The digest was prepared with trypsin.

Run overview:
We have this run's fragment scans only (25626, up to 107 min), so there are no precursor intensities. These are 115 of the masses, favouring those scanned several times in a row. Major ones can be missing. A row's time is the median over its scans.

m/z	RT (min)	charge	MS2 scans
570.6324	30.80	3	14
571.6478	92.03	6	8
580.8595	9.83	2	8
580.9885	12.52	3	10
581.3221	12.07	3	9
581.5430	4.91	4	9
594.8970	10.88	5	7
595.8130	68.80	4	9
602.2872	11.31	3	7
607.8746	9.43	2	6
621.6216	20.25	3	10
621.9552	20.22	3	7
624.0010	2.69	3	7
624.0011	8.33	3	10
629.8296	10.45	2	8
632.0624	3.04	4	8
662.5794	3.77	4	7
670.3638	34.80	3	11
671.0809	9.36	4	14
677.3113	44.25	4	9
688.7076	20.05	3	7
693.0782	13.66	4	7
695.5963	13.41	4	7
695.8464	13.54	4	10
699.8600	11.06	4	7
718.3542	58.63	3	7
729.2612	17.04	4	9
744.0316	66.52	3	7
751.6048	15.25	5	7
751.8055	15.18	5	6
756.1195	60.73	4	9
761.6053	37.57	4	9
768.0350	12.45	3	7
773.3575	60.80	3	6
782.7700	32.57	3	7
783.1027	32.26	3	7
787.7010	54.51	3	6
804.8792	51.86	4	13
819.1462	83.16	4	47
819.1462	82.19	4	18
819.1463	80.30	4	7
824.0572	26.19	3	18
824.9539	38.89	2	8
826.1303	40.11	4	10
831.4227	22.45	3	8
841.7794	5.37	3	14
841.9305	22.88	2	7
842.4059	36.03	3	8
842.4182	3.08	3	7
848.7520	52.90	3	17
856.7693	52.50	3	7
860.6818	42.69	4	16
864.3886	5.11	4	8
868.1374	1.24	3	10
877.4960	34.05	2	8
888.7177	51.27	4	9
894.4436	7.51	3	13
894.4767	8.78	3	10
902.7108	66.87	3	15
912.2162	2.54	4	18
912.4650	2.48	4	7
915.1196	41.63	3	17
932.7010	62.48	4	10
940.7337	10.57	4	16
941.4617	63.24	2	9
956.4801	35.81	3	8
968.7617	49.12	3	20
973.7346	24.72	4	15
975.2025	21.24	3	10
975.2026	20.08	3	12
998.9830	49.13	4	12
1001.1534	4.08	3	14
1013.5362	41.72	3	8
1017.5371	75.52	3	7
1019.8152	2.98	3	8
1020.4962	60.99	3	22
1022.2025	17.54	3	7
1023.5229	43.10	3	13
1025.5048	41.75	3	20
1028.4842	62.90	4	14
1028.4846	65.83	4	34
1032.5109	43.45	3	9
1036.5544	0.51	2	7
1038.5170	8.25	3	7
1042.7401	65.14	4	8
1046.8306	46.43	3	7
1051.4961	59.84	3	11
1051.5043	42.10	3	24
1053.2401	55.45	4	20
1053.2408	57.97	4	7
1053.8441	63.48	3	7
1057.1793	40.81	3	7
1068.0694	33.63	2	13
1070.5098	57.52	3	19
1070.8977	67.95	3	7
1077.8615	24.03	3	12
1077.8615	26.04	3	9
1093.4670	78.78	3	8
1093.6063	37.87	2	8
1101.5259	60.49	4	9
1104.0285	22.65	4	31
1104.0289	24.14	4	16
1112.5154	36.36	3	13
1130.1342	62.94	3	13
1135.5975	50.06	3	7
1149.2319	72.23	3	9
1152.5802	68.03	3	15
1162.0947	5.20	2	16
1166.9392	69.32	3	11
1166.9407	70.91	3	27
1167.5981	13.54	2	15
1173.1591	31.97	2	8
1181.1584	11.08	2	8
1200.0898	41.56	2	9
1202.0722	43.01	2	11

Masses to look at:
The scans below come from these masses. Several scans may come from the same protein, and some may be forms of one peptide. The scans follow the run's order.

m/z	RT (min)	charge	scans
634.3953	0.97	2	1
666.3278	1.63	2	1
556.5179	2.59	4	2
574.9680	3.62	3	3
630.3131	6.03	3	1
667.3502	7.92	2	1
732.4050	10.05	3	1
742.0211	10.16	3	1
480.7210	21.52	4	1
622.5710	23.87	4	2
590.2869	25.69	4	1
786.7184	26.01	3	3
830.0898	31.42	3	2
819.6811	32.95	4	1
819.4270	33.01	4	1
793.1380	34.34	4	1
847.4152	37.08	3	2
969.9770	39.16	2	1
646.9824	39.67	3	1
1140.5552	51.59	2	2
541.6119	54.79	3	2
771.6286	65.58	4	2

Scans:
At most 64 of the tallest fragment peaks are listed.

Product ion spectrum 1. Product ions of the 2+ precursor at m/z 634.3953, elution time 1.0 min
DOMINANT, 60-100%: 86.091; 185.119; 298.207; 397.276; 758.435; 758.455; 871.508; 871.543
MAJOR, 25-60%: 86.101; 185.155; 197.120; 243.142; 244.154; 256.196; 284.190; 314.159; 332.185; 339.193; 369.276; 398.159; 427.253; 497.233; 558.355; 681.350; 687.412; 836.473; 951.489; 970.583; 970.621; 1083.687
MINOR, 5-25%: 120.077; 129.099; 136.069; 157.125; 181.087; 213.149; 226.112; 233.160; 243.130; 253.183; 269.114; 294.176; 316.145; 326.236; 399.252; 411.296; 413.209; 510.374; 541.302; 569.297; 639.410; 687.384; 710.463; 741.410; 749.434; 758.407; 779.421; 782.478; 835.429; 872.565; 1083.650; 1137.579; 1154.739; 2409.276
Fragment assignments: 298.207: b(3) | 332.185: y(3) | 397.276: b(4) | 427.253: y(8)-18^2 | 510.374: b(5) | 558.355: y(5) | 687.412: y(6) | 741.410: y(7)-17 | 758.435: y(7) | 871.508: y(8) | 970.583: y(9) | 1083.687: y(10)
Proposed sequence: IALVLAEILNKA (99%)

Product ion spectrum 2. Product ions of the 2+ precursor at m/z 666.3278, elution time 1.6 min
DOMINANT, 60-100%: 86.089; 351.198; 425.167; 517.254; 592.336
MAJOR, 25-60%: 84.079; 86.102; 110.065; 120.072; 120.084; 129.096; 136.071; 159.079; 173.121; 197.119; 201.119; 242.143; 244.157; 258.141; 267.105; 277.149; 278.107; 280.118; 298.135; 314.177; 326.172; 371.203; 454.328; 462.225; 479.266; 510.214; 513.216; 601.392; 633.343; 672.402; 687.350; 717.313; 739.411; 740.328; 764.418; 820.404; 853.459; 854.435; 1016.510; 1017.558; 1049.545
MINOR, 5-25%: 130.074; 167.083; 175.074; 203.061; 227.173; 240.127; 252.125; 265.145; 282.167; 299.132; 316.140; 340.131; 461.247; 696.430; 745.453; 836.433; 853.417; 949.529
Fragment assignments: 175.074: a(2) | 298.135: b(3)-18 | 351.198: y(2) | 461.247: y(3)-18 | 479.266: y(3) | 592.336: y(4) | 739.411: y(5) | 740.328: b(6) | 836.433: y(6)-17 | 853.417: b(7) | 853.459: y(6) | 1016.510: y(7)
Proposed sequence: DSLYNFIQK[Carbamidomethyl]F (75%); something else (25%)

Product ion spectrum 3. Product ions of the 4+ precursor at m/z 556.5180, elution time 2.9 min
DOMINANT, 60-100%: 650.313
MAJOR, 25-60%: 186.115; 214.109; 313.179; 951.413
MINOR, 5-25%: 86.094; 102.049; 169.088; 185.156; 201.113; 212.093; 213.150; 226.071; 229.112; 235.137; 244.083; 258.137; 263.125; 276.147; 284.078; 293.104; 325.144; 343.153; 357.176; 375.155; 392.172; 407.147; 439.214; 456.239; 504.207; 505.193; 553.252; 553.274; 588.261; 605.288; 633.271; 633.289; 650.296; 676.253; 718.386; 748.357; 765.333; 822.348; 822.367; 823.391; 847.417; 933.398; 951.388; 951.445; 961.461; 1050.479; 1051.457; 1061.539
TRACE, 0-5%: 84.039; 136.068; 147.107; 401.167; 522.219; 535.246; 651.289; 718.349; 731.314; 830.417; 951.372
Fragment assignments: 86.094: L/I immonium | 357.176: internal IEN | 401.167: internal VEGD | 439.214: y(3) | 504.207: internal PNYE | 535.246: y(4)-18 | 553.252: y(4) | 588.261: b(5)-17 | 605.288: b(5) | 633.289: y(5)-17 | 650.313: y(5) | 718.386: b(6) | 765.333: y(6) | 822.367: y(7) | 847.417: b(7) | 933.398: y(8)-18 | 951.413: y(8) | 961.461: b(8) | 1050.479: y(9)
Proposed sequence: NVVYEIENVLVEGDPNYEK (99%)

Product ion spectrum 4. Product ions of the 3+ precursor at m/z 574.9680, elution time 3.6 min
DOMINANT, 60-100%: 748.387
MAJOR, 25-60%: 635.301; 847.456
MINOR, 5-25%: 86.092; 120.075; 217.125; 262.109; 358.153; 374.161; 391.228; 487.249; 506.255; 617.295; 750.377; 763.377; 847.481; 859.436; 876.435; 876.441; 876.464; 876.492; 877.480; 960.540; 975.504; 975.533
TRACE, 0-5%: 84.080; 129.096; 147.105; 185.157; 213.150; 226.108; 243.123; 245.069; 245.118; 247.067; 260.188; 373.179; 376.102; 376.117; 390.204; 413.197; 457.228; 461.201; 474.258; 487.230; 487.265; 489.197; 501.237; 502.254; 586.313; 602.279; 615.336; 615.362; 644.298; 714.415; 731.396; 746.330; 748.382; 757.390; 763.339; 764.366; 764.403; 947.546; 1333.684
Fragment assignments: 84.080: K-17 immonium | 245.118: y(4)-17^2 | 376.117: internal EDM | 457.228: internal VLED | 487.265: b(4) | 489.197: internal LEDM | 506.255: y(4) | 617.295: y(5)-18 | 635.301: y(5) | 731.396: y(12)^2 | 748.387: y(6) | 763.377: b(6) | 847.456: y(7) | 859.436: b(7)-17 | 876.464: b(7) | 960.540: y(8) | 975.533: b(8) | 1333.684: y(11)
Proposed sequence: FNKPFELVLEDMLK (99%)

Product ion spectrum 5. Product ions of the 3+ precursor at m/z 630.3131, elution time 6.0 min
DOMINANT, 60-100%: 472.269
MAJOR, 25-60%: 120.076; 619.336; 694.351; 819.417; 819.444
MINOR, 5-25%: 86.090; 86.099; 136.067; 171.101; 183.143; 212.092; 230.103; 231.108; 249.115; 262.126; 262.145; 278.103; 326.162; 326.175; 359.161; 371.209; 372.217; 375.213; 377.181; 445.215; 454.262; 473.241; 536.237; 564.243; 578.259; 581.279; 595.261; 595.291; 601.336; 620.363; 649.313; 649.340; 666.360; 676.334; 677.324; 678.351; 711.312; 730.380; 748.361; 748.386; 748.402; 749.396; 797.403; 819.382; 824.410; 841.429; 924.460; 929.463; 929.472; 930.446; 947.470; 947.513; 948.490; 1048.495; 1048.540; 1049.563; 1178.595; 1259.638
Fragment assignments: 86.099: L/I immonium | 377.181: internal YNV | 454.262: y(4)-18 | 472.269: y(4) | 578.259: b(5)-17 | 595.291: b(5) | 601.336: y(5)-18 | 619.336: y(5) | 666.360: a(6) | 676.334: b(6)-18 | 677.324: b(6)-17 | 694.351: b(6) | 730.380: y(6)-18 | 748.386: y(6) | 819.417: y(7) | 824.410: b(7)-17 | 841.429: b(7) | 924.460: b(8)-18 | 929.472: y(8)-18 | 930.446: y(8)-17 | 947.470: y(8) | 1048.540: y(9) | 1178.595: y(10)-17
Proposed sequence: LGFYNVFTQAEFPLDK (99%)

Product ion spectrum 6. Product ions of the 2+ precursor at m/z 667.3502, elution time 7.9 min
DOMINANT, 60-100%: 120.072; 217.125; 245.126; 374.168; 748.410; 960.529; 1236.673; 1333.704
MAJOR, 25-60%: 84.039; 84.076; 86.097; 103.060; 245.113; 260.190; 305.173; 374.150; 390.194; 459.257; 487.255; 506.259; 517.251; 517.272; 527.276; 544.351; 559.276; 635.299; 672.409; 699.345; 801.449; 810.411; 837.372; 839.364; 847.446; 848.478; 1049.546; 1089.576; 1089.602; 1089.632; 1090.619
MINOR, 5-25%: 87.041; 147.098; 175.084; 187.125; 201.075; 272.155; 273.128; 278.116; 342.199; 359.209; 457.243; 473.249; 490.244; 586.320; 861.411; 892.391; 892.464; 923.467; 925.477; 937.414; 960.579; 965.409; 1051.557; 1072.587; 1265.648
Against scan 4, the neutral mass is about 389.20 Da lighter. Shared peaks include scan 4's y(4), y(5), y(7) and y(8). Moved by the same mass: that scan's b(7) to 487.255 (b(4) here).
Fragment assignments: 86.097: L/I immonium | 245.126: b(2) | 260.190: y(2) | 342.199: internal ELV | 374.168: b(3) | 459.257: a(4) | 487.255: b(4) | 506.259: y(4) | 586.320: b(5) | 635.299: y(5) | 847.446: y(7) | 960.529: y(8) | 1089.576: y(9)
Proposed sequence: PFELVLEDMLK (99%)

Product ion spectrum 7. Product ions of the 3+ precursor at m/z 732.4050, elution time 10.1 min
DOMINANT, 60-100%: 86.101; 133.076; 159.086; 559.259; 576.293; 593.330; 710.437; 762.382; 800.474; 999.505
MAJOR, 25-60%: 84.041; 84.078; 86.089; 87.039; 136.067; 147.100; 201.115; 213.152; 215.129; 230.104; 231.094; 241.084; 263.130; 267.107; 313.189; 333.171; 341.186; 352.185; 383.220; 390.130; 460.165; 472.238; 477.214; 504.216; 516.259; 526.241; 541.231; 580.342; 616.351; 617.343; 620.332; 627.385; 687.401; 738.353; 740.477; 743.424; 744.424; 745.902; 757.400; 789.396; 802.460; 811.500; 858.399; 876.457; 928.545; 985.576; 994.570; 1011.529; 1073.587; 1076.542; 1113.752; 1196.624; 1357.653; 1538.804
Fragment assignments: 333.171: y(3) | 616.351: y(6) | 687.401: y(7) | 710.437: b(7) | 800.474: y(8) | 928.545: y(10) | 985.576: y(11)
Proposed sequence: VPTISVIIGEGGSGGALAIAVADK (90%)

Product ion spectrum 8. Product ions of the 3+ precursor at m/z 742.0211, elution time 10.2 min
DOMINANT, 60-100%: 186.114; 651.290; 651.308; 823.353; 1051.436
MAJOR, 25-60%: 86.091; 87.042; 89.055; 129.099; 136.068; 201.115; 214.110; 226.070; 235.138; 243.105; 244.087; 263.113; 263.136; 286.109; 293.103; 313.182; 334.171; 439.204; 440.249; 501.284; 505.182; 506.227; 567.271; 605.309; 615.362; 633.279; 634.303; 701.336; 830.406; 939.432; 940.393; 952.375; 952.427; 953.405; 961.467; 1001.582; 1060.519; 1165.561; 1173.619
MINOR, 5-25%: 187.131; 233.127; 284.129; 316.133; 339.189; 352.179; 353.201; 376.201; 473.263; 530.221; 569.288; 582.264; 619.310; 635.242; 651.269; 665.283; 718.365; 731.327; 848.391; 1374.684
Fragment assignments: 129.099: y(1)-18 | 313.182: b(3) | 633.279: y(5)-18 | 651.290: y(5) | 701.336: b(6)-17 | 718.365: b(6) | 823.353: y(7) | 952.375: y(8) | 961.467: b(8) | 1051.436: y(9) | 1060.519: b(9) | 1173.619: b(10)
Proposed sequence: NVVYEIENVLVEGDPN[Deamidated]YEK (45%); something else (55%)

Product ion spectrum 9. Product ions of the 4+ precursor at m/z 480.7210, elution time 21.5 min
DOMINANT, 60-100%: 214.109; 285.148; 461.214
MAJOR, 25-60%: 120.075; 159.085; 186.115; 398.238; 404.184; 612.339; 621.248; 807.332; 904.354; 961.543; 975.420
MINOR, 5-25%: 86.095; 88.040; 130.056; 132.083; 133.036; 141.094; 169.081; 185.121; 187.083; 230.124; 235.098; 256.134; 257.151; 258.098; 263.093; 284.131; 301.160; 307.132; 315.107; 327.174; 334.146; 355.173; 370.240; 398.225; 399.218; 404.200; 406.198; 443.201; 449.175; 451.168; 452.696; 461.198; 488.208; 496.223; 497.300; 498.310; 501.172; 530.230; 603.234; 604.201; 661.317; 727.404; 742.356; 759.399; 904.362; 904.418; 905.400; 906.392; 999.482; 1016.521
Fragment assignments: 86.095: L/I immonium | 88.040: D immonium | 398.238: b(4) | 404.200: y(3) | 452.696: y(7)^2 | 461.214: y(4) | 488.208: y(8)^2 | 497.300: b(5) | 612.339: b(6) | 621.248: y(5) | 759.399: b(7) | 807.332: y(6) | 975.420: y(8) | 1016.521: b(9)
Proposed sequence: [Carbamidomethyl]-GVALVDFWAPWC[Carbamidomethyl]GPC[Carbamidomethyl]K (65%); something else (35%)

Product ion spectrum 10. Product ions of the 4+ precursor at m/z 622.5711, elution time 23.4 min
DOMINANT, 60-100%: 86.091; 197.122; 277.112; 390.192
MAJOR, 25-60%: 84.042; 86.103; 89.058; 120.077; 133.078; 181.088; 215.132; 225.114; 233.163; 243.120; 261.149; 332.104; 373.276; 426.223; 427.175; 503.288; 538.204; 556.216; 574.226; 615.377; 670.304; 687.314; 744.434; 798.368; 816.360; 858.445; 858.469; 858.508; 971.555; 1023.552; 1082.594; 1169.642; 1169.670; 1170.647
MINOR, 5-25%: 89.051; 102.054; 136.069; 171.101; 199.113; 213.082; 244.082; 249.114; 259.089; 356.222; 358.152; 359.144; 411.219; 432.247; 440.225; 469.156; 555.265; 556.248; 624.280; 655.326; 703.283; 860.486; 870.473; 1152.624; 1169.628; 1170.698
Fragment assignments: 84.042: E-18 immonium | 102.054: a(1) | 120.077: F immonium | 332.104: internal DSE | 358.152: b(3) | 373.276: y(3) | 427.175: b(4)-18 | 556.216: b(5)-18 | 574.226: b(5) | 615.377: y(5) | 687.314: b(6) | 744.434: y(6) | 816.360: b(7) | 858.469: y(7) | 971.555: y(8) | 1152.624: y(10)-17 | 1169.642: y(10) | 1170.647: y(10) iso1
Proposed sequence: EIDSEIELFEIPTINENQIIK (90%)

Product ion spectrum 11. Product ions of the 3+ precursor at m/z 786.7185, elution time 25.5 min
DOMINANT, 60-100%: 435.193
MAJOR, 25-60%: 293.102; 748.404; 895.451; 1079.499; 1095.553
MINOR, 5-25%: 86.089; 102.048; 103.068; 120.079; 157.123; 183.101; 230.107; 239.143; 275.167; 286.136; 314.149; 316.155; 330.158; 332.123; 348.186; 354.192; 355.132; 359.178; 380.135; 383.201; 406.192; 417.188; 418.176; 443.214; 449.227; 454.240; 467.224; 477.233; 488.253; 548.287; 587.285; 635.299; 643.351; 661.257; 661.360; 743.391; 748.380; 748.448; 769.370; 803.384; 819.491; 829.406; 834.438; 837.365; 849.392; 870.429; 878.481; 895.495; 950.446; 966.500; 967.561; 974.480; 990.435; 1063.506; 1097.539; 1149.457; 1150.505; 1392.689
Fragment assignments: 120.079: F immonium | 275.167: y(2) | 348.186: b(3) | 417.188: y(3)-18 | 418.176: y(3)-17 | 435.193: y(3) | 443.214: internal EALE | 477.233: b(4) | 548.287: y(4) | 635.299: b(6) | 661.360: y(5) | 748.404: y(6) | 837.365: b(8) | 950.446: b(9) | 966.500: y(8) | 1079.499: b(10) | 1095.553: y(9) | 1150.505: b(11)
Proposed sequence: AIYESASDLEALEAFSLLC[Carbamidomethyl]QK (60%); AIYESASDIEALEAFSLLC[Carbamidomethyl]QK (35%)
I/L variants: identical fragment masses.

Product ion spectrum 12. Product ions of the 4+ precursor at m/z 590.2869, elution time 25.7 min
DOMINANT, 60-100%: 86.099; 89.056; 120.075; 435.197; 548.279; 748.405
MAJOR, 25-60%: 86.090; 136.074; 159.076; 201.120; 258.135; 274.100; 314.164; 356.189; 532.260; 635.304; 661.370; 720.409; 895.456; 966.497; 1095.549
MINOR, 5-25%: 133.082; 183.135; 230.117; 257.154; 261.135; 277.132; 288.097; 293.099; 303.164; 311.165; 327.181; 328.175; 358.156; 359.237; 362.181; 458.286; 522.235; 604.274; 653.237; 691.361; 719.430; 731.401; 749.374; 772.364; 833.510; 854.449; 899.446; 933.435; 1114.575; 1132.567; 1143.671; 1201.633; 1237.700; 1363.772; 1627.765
Fragment assignments: 86.099: L/I immonium | 136.074: Y immonium | 274.100: internal ASD | 358.156: internal DLE | 435.197: y(3) | 548.279: y(4) | 635.304: b(6) | 661.370: y(5) | 748.405: y(6) | 895.456: y(7) | 966.497: y(8) | 1095.549: y(9)
Proposed sequence: AIYESASDLEALEAFSLLC[Carbamidomethyl]QK (55%); AIYESASDIEALEAFSLLC[Carbamidomethyl]QK (35%)
I/L variants: identical fragment masses.

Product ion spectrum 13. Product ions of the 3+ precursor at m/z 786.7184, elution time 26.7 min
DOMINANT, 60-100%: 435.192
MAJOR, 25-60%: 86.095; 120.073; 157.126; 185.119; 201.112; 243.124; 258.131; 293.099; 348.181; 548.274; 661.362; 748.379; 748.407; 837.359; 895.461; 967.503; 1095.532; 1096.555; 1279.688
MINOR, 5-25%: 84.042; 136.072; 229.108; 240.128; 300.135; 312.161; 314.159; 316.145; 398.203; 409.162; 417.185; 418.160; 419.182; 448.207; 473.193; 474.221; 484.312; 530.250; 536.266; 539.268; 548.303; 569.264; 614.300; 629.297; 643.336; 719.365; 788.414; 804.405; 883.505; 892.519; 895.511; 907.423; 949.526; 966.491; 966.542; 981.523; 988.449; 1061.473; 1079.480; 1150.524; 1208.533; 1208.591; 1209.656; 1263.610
Fragment assignments: 86.095: L/I immonium | 136.072: Y immonium | 316.145: internal SDL | 417.185: y(3)-18 | 435.192: y(3) | 539.268: y(9)-18^2 | 548.274: y(9)^2 | 661.362: y(5) | 748.407: y(6) | 837.359: b(8) | 895.461: y(7) | 966.491: y(8) | 1061.473: b(10)-18 | 1079.480: b(10) | 1095.532: y(9) | 1150.524: b(11) | 1263.610: b(12) | 1279.688: y(11)
Proposed sequence: AIYESASDLEALEAFSLLC[Carbamidomethyl]QK (55%); AIYESASDIEALEAFSLLC[Carbamidomethyl]QK (35%)
I/L variants: identical fragment masses.

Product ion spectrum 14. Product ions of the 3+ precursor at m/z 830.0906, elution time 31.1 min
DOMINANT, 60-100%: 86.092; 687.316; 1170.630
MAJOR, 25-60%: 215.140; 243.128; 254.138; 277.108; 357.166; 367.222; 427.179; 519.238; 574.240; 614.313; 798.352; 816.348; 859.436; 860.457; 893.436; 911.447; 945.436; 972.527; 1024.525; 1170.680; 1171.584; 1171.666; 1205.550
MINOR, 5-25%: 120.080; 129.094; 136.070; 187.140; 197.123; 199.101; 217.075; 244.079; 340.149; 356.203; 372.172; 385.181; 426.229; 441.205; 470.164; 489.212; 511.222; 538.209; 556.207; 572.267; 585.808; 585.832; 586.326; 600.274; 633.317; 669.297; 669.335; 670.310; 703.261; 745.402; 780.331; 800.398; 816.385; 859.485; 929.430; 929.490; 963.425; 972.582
Fragment assignments: 120.080: F immonium | 187.140: y(3)^2 | 215.140: a(2) | 243.128: b(2) | 340.149: b(3)-18 | 372.172: internal EIE | 426.229: internal PTIN | 427.179: b(4)-18 | 519.238: internal ELFE | 574.240: b(5) | 585.832: y(10)^2 | 669.297: b(6)-18 | 687.316: b(6) | 745.402: y(6) | 798.352: b(7)-18 | 816.348: b(7) | 859.436: y(7) | 911.447: b(8)-18 | 929.430: b(8) | 972.527: y(8) | 1170.630: y(10) | 1171.584: y(20)-17^2 | 1205.550: b(10)
Proposed sequence: EIDSEIELFEIPTINEN[Deamidated]QIIK (35%); EIDSEIELFEIPTINENQ[Deamidated]IIK (10%); something else (55%)
The peaks do not settle the modification site.

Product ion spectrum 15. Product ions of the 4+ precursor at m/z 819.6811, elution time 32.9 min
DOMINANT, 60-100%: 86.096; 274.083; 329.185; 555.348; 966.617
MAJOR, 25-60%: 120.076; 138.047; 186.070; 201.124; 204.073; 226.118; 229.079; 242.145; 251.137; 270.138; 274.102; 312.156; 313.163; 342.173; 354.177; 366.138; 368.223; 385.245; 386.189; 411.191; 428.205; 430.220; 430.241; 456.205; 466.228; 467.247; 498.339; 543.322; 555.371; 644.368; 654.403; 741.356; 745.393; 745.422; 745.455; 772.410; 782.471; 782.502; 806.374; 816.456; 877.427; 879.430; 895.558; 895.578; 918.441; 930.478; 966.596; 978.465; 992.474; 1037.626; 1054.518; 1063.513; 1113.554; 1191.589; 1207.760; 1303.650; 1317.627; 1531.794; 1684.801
Fragment assignments: 86.096: L/I immonium | 368.223: y(3)-17 | 498.339: y(4) | 555.371: y(5) | 745.455: y(15)-17^2 | 782.502: y(7) | 806.374: b(13)^2 | 895.578: y(8) | 966.617: y(9) | 978.465: b(17)^2 | 1037.626: y(10) | 1054.518: b(19)-18^2 | 1063.513: b(19)^2 | 1207.760: y(12)
Proposed sequence: LHQQLDDMRETMIASEGIGLAAIQVGLPLR (90%)

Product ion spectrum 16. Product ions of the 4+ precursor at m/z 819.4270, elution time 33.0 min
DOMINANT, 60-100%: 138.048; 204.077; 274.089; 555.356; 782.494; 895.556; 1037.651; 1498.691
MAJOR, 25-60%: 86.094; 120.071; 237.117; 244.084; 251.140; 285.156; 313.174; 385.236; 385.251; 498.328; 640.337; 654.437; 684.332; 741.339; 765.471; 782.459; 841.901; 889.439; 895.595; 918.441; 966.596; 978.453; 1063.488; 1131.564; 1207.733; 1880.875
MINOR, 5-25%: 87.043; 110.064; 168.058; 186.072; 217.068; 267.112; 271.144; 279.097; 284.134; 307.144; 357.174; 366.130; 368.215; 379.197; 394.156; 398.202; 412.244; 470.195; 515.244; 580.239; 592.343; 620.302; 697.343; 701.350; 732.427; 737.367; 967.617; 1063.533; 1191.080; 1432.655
Fragment assignments: 86.094: L/I immonium | 357.174: internal QLD | 385.251: y(3) | 498.328: y(4) | 555.356: y(5) | 654.437: y(6) | 765.471: y(7)-17 | 782.494: y(7) | 895.556: y(8) | 966.596: y(9) | 1037.651: y(10) | 1207.733: y(12)
Proposed sequence: LHQQLDDM[Oxidation]HETM[Oxidation]IASDGIGLAAIQVGLPLR (90%)

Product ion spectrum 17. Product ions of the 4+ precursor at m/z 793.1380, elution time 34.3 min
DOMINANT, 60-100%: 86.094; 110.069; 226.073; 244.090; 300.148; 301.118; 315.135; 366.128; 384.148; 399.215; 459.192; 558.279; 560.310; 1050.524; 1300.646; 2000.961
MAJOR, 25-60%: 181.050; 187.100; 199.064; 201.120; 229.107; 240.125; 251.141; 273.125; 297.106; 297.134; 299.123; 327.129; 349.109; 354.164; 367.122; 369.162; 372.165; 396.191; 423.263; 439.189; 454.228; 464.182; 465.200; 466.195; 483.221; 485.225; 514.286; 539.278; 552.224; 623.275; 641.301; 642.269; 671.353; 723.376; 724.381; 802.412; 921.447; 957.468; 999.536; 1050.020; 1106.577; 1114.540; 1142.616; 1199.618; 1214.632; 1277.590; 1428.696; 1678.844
Fragment assignments: 86.094: L/I immonium | 110.069: H immonium | 244.090: b(2) | 315.135: b(3) | 384.148: b(4)-18 | 423.263: y(3) | 483.221: b(5)-18 | 560.310: y(4) | 641.301: b(7)-18 | 642.269: b(7)-17 | 723.376: y(5) | 921.447: y(14)^2 | 999.536: y(7) | 1050.020: y(17)^2 | 1050.524: y(17)^2 iso1 | 1106.577: y(18)^2 | 1114.540: y(8) | 1199.618: y(20)^2 | 1300.646: y(10) | 1428.696: y(11) | 1678.844: y(13)
Proposed sequence: ENASVSAIDALVSAYHLQDADLYYHYLK (90%)

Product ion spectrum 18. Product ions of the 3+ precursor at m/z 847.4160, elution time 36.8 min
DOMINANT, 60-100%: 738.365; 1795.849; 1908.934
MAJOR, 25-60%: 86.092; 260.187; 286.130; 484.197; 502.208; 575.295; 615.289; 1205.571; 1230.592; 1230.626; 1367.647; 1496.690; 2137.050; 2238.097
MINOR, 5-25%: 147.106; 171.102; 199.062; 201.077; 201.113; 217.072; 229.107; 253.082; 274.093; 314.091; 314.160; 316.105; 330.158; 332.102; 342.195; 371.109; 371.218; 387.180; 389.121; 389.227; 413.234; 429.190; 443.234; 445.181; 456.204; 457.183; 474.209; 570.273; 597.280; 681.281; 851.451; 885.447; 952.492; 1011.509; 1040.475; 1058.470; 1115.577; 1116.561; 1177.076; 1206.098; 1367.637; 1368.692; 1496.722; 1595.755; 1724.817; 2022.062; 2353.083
Fragment assignments: 575.295: y(5) | 615.289: y(6)-17 | 1795.849: y(17) | 1908.934: b(18)
Proposed sequence: SRIVSSDGAYTNSITLNEGGSHFK (40%); something else (60%)

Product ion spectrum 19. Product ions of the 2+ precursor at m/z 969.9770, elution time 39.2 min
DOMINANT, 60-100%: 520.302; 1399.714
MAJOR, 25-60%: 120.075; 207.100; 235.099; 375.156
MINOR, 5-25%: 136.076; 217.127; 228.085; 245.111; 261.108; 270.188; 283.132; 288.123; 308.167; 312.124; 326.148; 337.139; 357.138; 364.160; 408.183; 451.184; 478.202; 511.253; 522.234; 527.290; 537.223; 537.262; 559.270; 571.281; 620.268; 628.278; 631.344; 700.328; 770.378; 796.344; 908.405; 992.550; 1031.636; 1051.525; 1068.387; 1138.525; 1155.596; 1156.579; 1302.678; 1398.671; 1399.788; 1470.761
Fragment assignments: 136.076: Y immonium | 364.160: b(3)-18 | 522.234: b(5)-18 | 631.344: y(5)-18 | 770.378: y(13)-18^2 | 992.550: y(8) | 1155.596: y(9) | 1302.678: y(10) | 1399.714: y(11) | 1470.761: y(12)
Proposed sequence: SFFSAPFYETIEPYLK (90%)

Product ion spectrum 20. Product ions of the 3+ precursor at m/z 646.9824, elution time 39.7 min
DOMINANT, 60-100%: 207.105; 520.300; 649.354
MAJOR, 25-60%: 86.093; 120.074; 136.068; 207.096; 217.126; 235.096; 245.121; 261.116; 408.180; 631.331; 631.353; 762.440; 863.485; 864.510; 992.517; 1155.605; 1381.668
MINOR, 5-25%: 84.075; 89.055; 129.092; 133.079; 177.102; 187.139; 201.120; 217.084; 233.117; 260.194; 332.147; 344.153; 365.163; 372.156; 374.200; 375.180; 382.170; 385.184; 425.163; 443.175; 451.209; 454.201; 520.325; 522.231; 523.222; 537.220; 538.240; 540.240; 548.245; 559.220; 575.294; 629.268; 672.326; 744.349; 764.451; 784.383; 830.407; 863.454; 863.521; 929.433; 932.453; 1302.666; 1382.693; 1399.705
The same neutral mass as scan 19, at another charge. The peaks in common include that scan's y(9), y(10) and y(11).
Fragment assignments: 260.194: y(2) | 382.170: b(3) | 522.231: b(5)-18 | 540.240: b(5) | 631.353: y(5)-18 | 649.354: y(5) | 762.440: y(6) | 863.485: y(7) | 929.433: b(8)-18 | 992.517: y(8) | 1155.605: y(9) | 1302.666: y(10) | 1382.693: y(11)-17 | 1399.705: y(11)
Proposed sequence: SFFSAPFYETIEPYLK (99%)

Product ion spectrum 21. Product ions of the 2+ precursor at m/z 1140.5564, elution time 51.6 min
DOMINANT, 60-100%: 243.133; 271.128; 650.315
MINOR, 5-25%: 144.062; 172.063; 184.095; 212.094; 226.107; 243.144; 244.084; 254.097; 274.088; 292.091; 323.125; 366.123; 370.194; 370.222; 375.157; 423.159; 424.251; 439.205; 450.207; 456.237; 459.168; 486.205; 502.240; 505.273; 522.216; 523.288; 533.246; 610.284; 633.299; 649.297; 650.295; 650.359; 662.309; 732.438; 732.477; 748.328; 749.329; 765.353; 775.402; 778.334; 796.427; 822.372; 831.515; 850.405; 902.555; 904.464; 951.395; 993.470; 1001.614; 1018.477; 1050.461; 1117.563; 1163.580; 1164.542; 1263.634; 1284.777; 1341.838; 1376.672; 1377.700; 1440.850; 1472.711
Against scan 3, the neutral mass is about 57.06 Da heavier. Recurring here: that scan's y(5), y(7), y(8) and y(9).
Fragment assignments: 243.144: a(2) | 633.299: y(5)-17 | 650.315: y(5) | 662.309: b(5) | 748.328: y(6)-17 | 765.353: y(6) | 775.402: b(6) | 822.372: y(7) | 951.395: y(8) | 1018.477: b(8) | 1050.461: y(9) | 1117.563: b(9) | 1163.580: y(10) | 1376.672: y(12)
Proposed sequence: [Carbamidomethyl]-NVVYEIENVLVEGDPNYEK (70%); something else (30%)

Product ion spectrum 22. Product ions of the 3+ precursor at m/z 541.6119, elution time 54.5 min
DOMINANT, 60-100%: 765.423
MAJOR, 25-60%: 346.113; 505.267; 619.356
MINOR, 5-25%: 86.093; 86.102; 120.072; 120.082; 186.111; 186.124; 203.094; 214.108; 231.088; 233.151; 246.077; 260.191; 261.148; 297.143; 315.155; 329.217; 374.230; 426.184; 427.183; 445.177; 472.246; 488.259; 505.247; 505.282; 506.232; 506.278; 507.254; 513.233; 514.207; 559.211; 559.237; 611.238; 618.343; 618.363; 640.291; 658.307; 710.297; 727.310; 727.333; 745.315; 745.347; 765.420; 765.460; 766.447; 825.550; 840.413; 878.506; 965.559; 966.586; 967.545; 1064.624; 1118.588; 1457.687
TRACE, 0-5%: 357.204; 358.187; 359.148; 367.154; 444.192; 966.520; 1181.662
Fragment assignments: 120.082: F immonium | 186.124: a(2) | 488.259: y(4)-17 | 505.282: y(4) | 559.237: b(5) | 618.363: y(5) | 640.291: b(6)-18 | 658.307: b(6) | 727.333: b(7)-18 | 745.347: b(7) | 765.423: y(6) | 840.413: b(8)-18 | 878.506: y(7) | 965.559: y(8) | 1064.624: y(9) | 1118.588: b(10)
Proposed sequence: [Carbamidomethyl]-GVTEDVSLFIMNLK (35%); something else (65%)

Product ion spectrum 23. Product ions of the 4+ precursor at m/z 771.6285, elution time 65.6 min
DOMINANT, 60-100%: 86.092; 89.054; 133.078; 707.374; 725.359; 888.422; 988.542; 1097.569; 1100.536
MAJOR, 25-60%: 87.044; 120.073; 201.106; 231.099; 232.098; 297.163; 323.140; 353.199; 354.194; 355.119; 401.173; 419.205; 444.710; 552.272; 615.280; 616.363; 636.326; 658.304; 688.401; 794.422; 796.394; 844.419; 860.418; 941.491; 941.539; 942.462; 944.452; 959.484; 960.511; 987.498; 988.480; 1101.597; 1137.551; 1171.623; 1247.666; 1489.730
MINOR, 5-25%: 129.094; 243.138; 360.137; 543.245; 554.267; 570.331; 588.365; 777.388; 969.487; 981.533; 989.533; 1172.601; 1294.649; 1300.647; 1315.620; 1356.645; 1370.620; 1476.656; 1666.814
Fragment assignments: 354.194: y(6)^2 | 444.710: b(7)^2 | 636.326: y(5) | 707.374: y(6) | 725.359: b(6) | 777.388: y(7)-17 | 888.422: b(7) | 941.491: y(8) | 969.487: b(8)-18 | 987.498: b(8) | 1097.569: y(10) | 1171.623: b(10)
Proposed sequence: ENRLPDYVIAC[Carbamidomethyl]VGGGSNAIGVFSAFLNDK (90%)

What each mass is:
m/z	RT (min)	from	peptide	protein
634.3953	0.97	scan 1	IALVLAEILNKA	selA
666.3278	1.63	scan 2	DSLYNFIQK[Carbamidomethyl]F (uncertain)	mqnE, if the peptide is right
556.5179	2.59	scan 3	NVVYEIENVLVEGDPNYEK	rpoA
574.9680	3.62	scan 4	FNKPFELVLEDMLK	mqnE
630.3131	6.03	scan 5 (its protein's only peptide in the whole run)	LGFYNVFTQAEFPLDK	Uncharacterized protein (A0A1V3BLI8) (rests on one peptide)
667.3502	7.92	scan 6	PFELVLEDMLK	mqnE
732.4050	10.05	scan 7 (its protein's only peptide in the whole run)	VPTISVIIGEGGSGGALAIAVADK	accA (rests on one peptide)
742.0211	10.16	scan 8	NVVYEIENVLVEGDPN[Deamidated]YEK (only a guess)	rpoA, if the peptide is right
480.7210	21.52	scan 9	[Carbamidomethyl]-GVALVDFWAPWC[Carbamidomethyl]GPC[Carbamidomethyl]K (uncertain)	trxA, if the peptide is right
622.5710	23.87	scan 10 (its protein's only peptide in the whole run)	EIDSEIELFEIPTINENQIIK	rhpA (rests on one peptide)
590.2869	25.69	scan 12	AIYESASDLEALEAFSLLC[Carbamidomethyl]QK (I or L uncertain)	trpB
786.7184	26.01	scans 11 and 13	AIYESASDLEALEAFSLLC[Carbamidomethyl]QK (I or L uncertain)	trpB
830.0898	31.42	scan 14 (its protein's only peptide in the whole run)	EIDSEIELFEIPTINEN[Deamidated]QIIK (only a guess)	rhpA, if the peptide is right (rests on one peptide)
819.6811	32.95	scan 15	LHQQLDDMRETMIASEGIGLAAIQVGLPLR	a variant or close relative of def
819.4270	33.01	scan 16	LHQQLDDM[Oxidation]HETM[Oxidation]IASDGIGLAAIQVGLPLR	a variant or close relative of def
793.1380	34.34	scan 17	ENASVSAIDALVSAYHLQDADLYYHYLK	Anaphase-promoting protein (A0A7K1NZI2)
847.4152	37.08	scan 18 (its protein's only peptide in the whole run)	SRIVSSDGAYTNSITLNEGGSHFK (only a guess)	a variant or close relative of Outer membrane beta-barrel protein (A0ABD7CEH1), if the peptide is right (rests on one peptide)
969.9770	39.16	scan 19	SFFSAPFYETIEPYLK	selA
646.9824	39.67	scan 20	SFFSAPFYETIEPYLK	selA
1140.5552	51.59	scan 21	[Carbamidomethyl]-NVVYEIENVLVEGDPNYEK (uncertain)	rpoA, if the peptide is right
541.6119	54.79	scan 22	[Carbamidomethyl]-GVTEDVSLFIMNLK (only a guess)	rpoA, if the peptide is right
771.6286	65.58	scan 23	ENRLPDYVIAC[Carbamidomethyl]VGGGSNAIGVFSAFLNDK	a variant or close relative of trpB

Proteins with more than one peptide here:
- Scans 1, 19 and 20: 2 peptides of L-seryl-tRNA(Sec) selenium transferase (selA, A0A7K1NZG4). These scans cover residues 35-50 and 375-386 of its 386 residues.
- Scans 4 and 6: 2 peptides of Aminodeoxyfutalosine synthase (mqnE, Q9ZLI0). These scans cover residues 146-159 of its 360 residues. Scan 2 may belong here too.
- Scans 11, 12, 13 and 23: 2 peptides of Tryptophan synthase beta chain (trpB, A0A1Q9J9C3) or of its close relatives.
- Scans 15 and 16: 2 peptides of Peptide deformylase (def, P56419) or of its close relatives.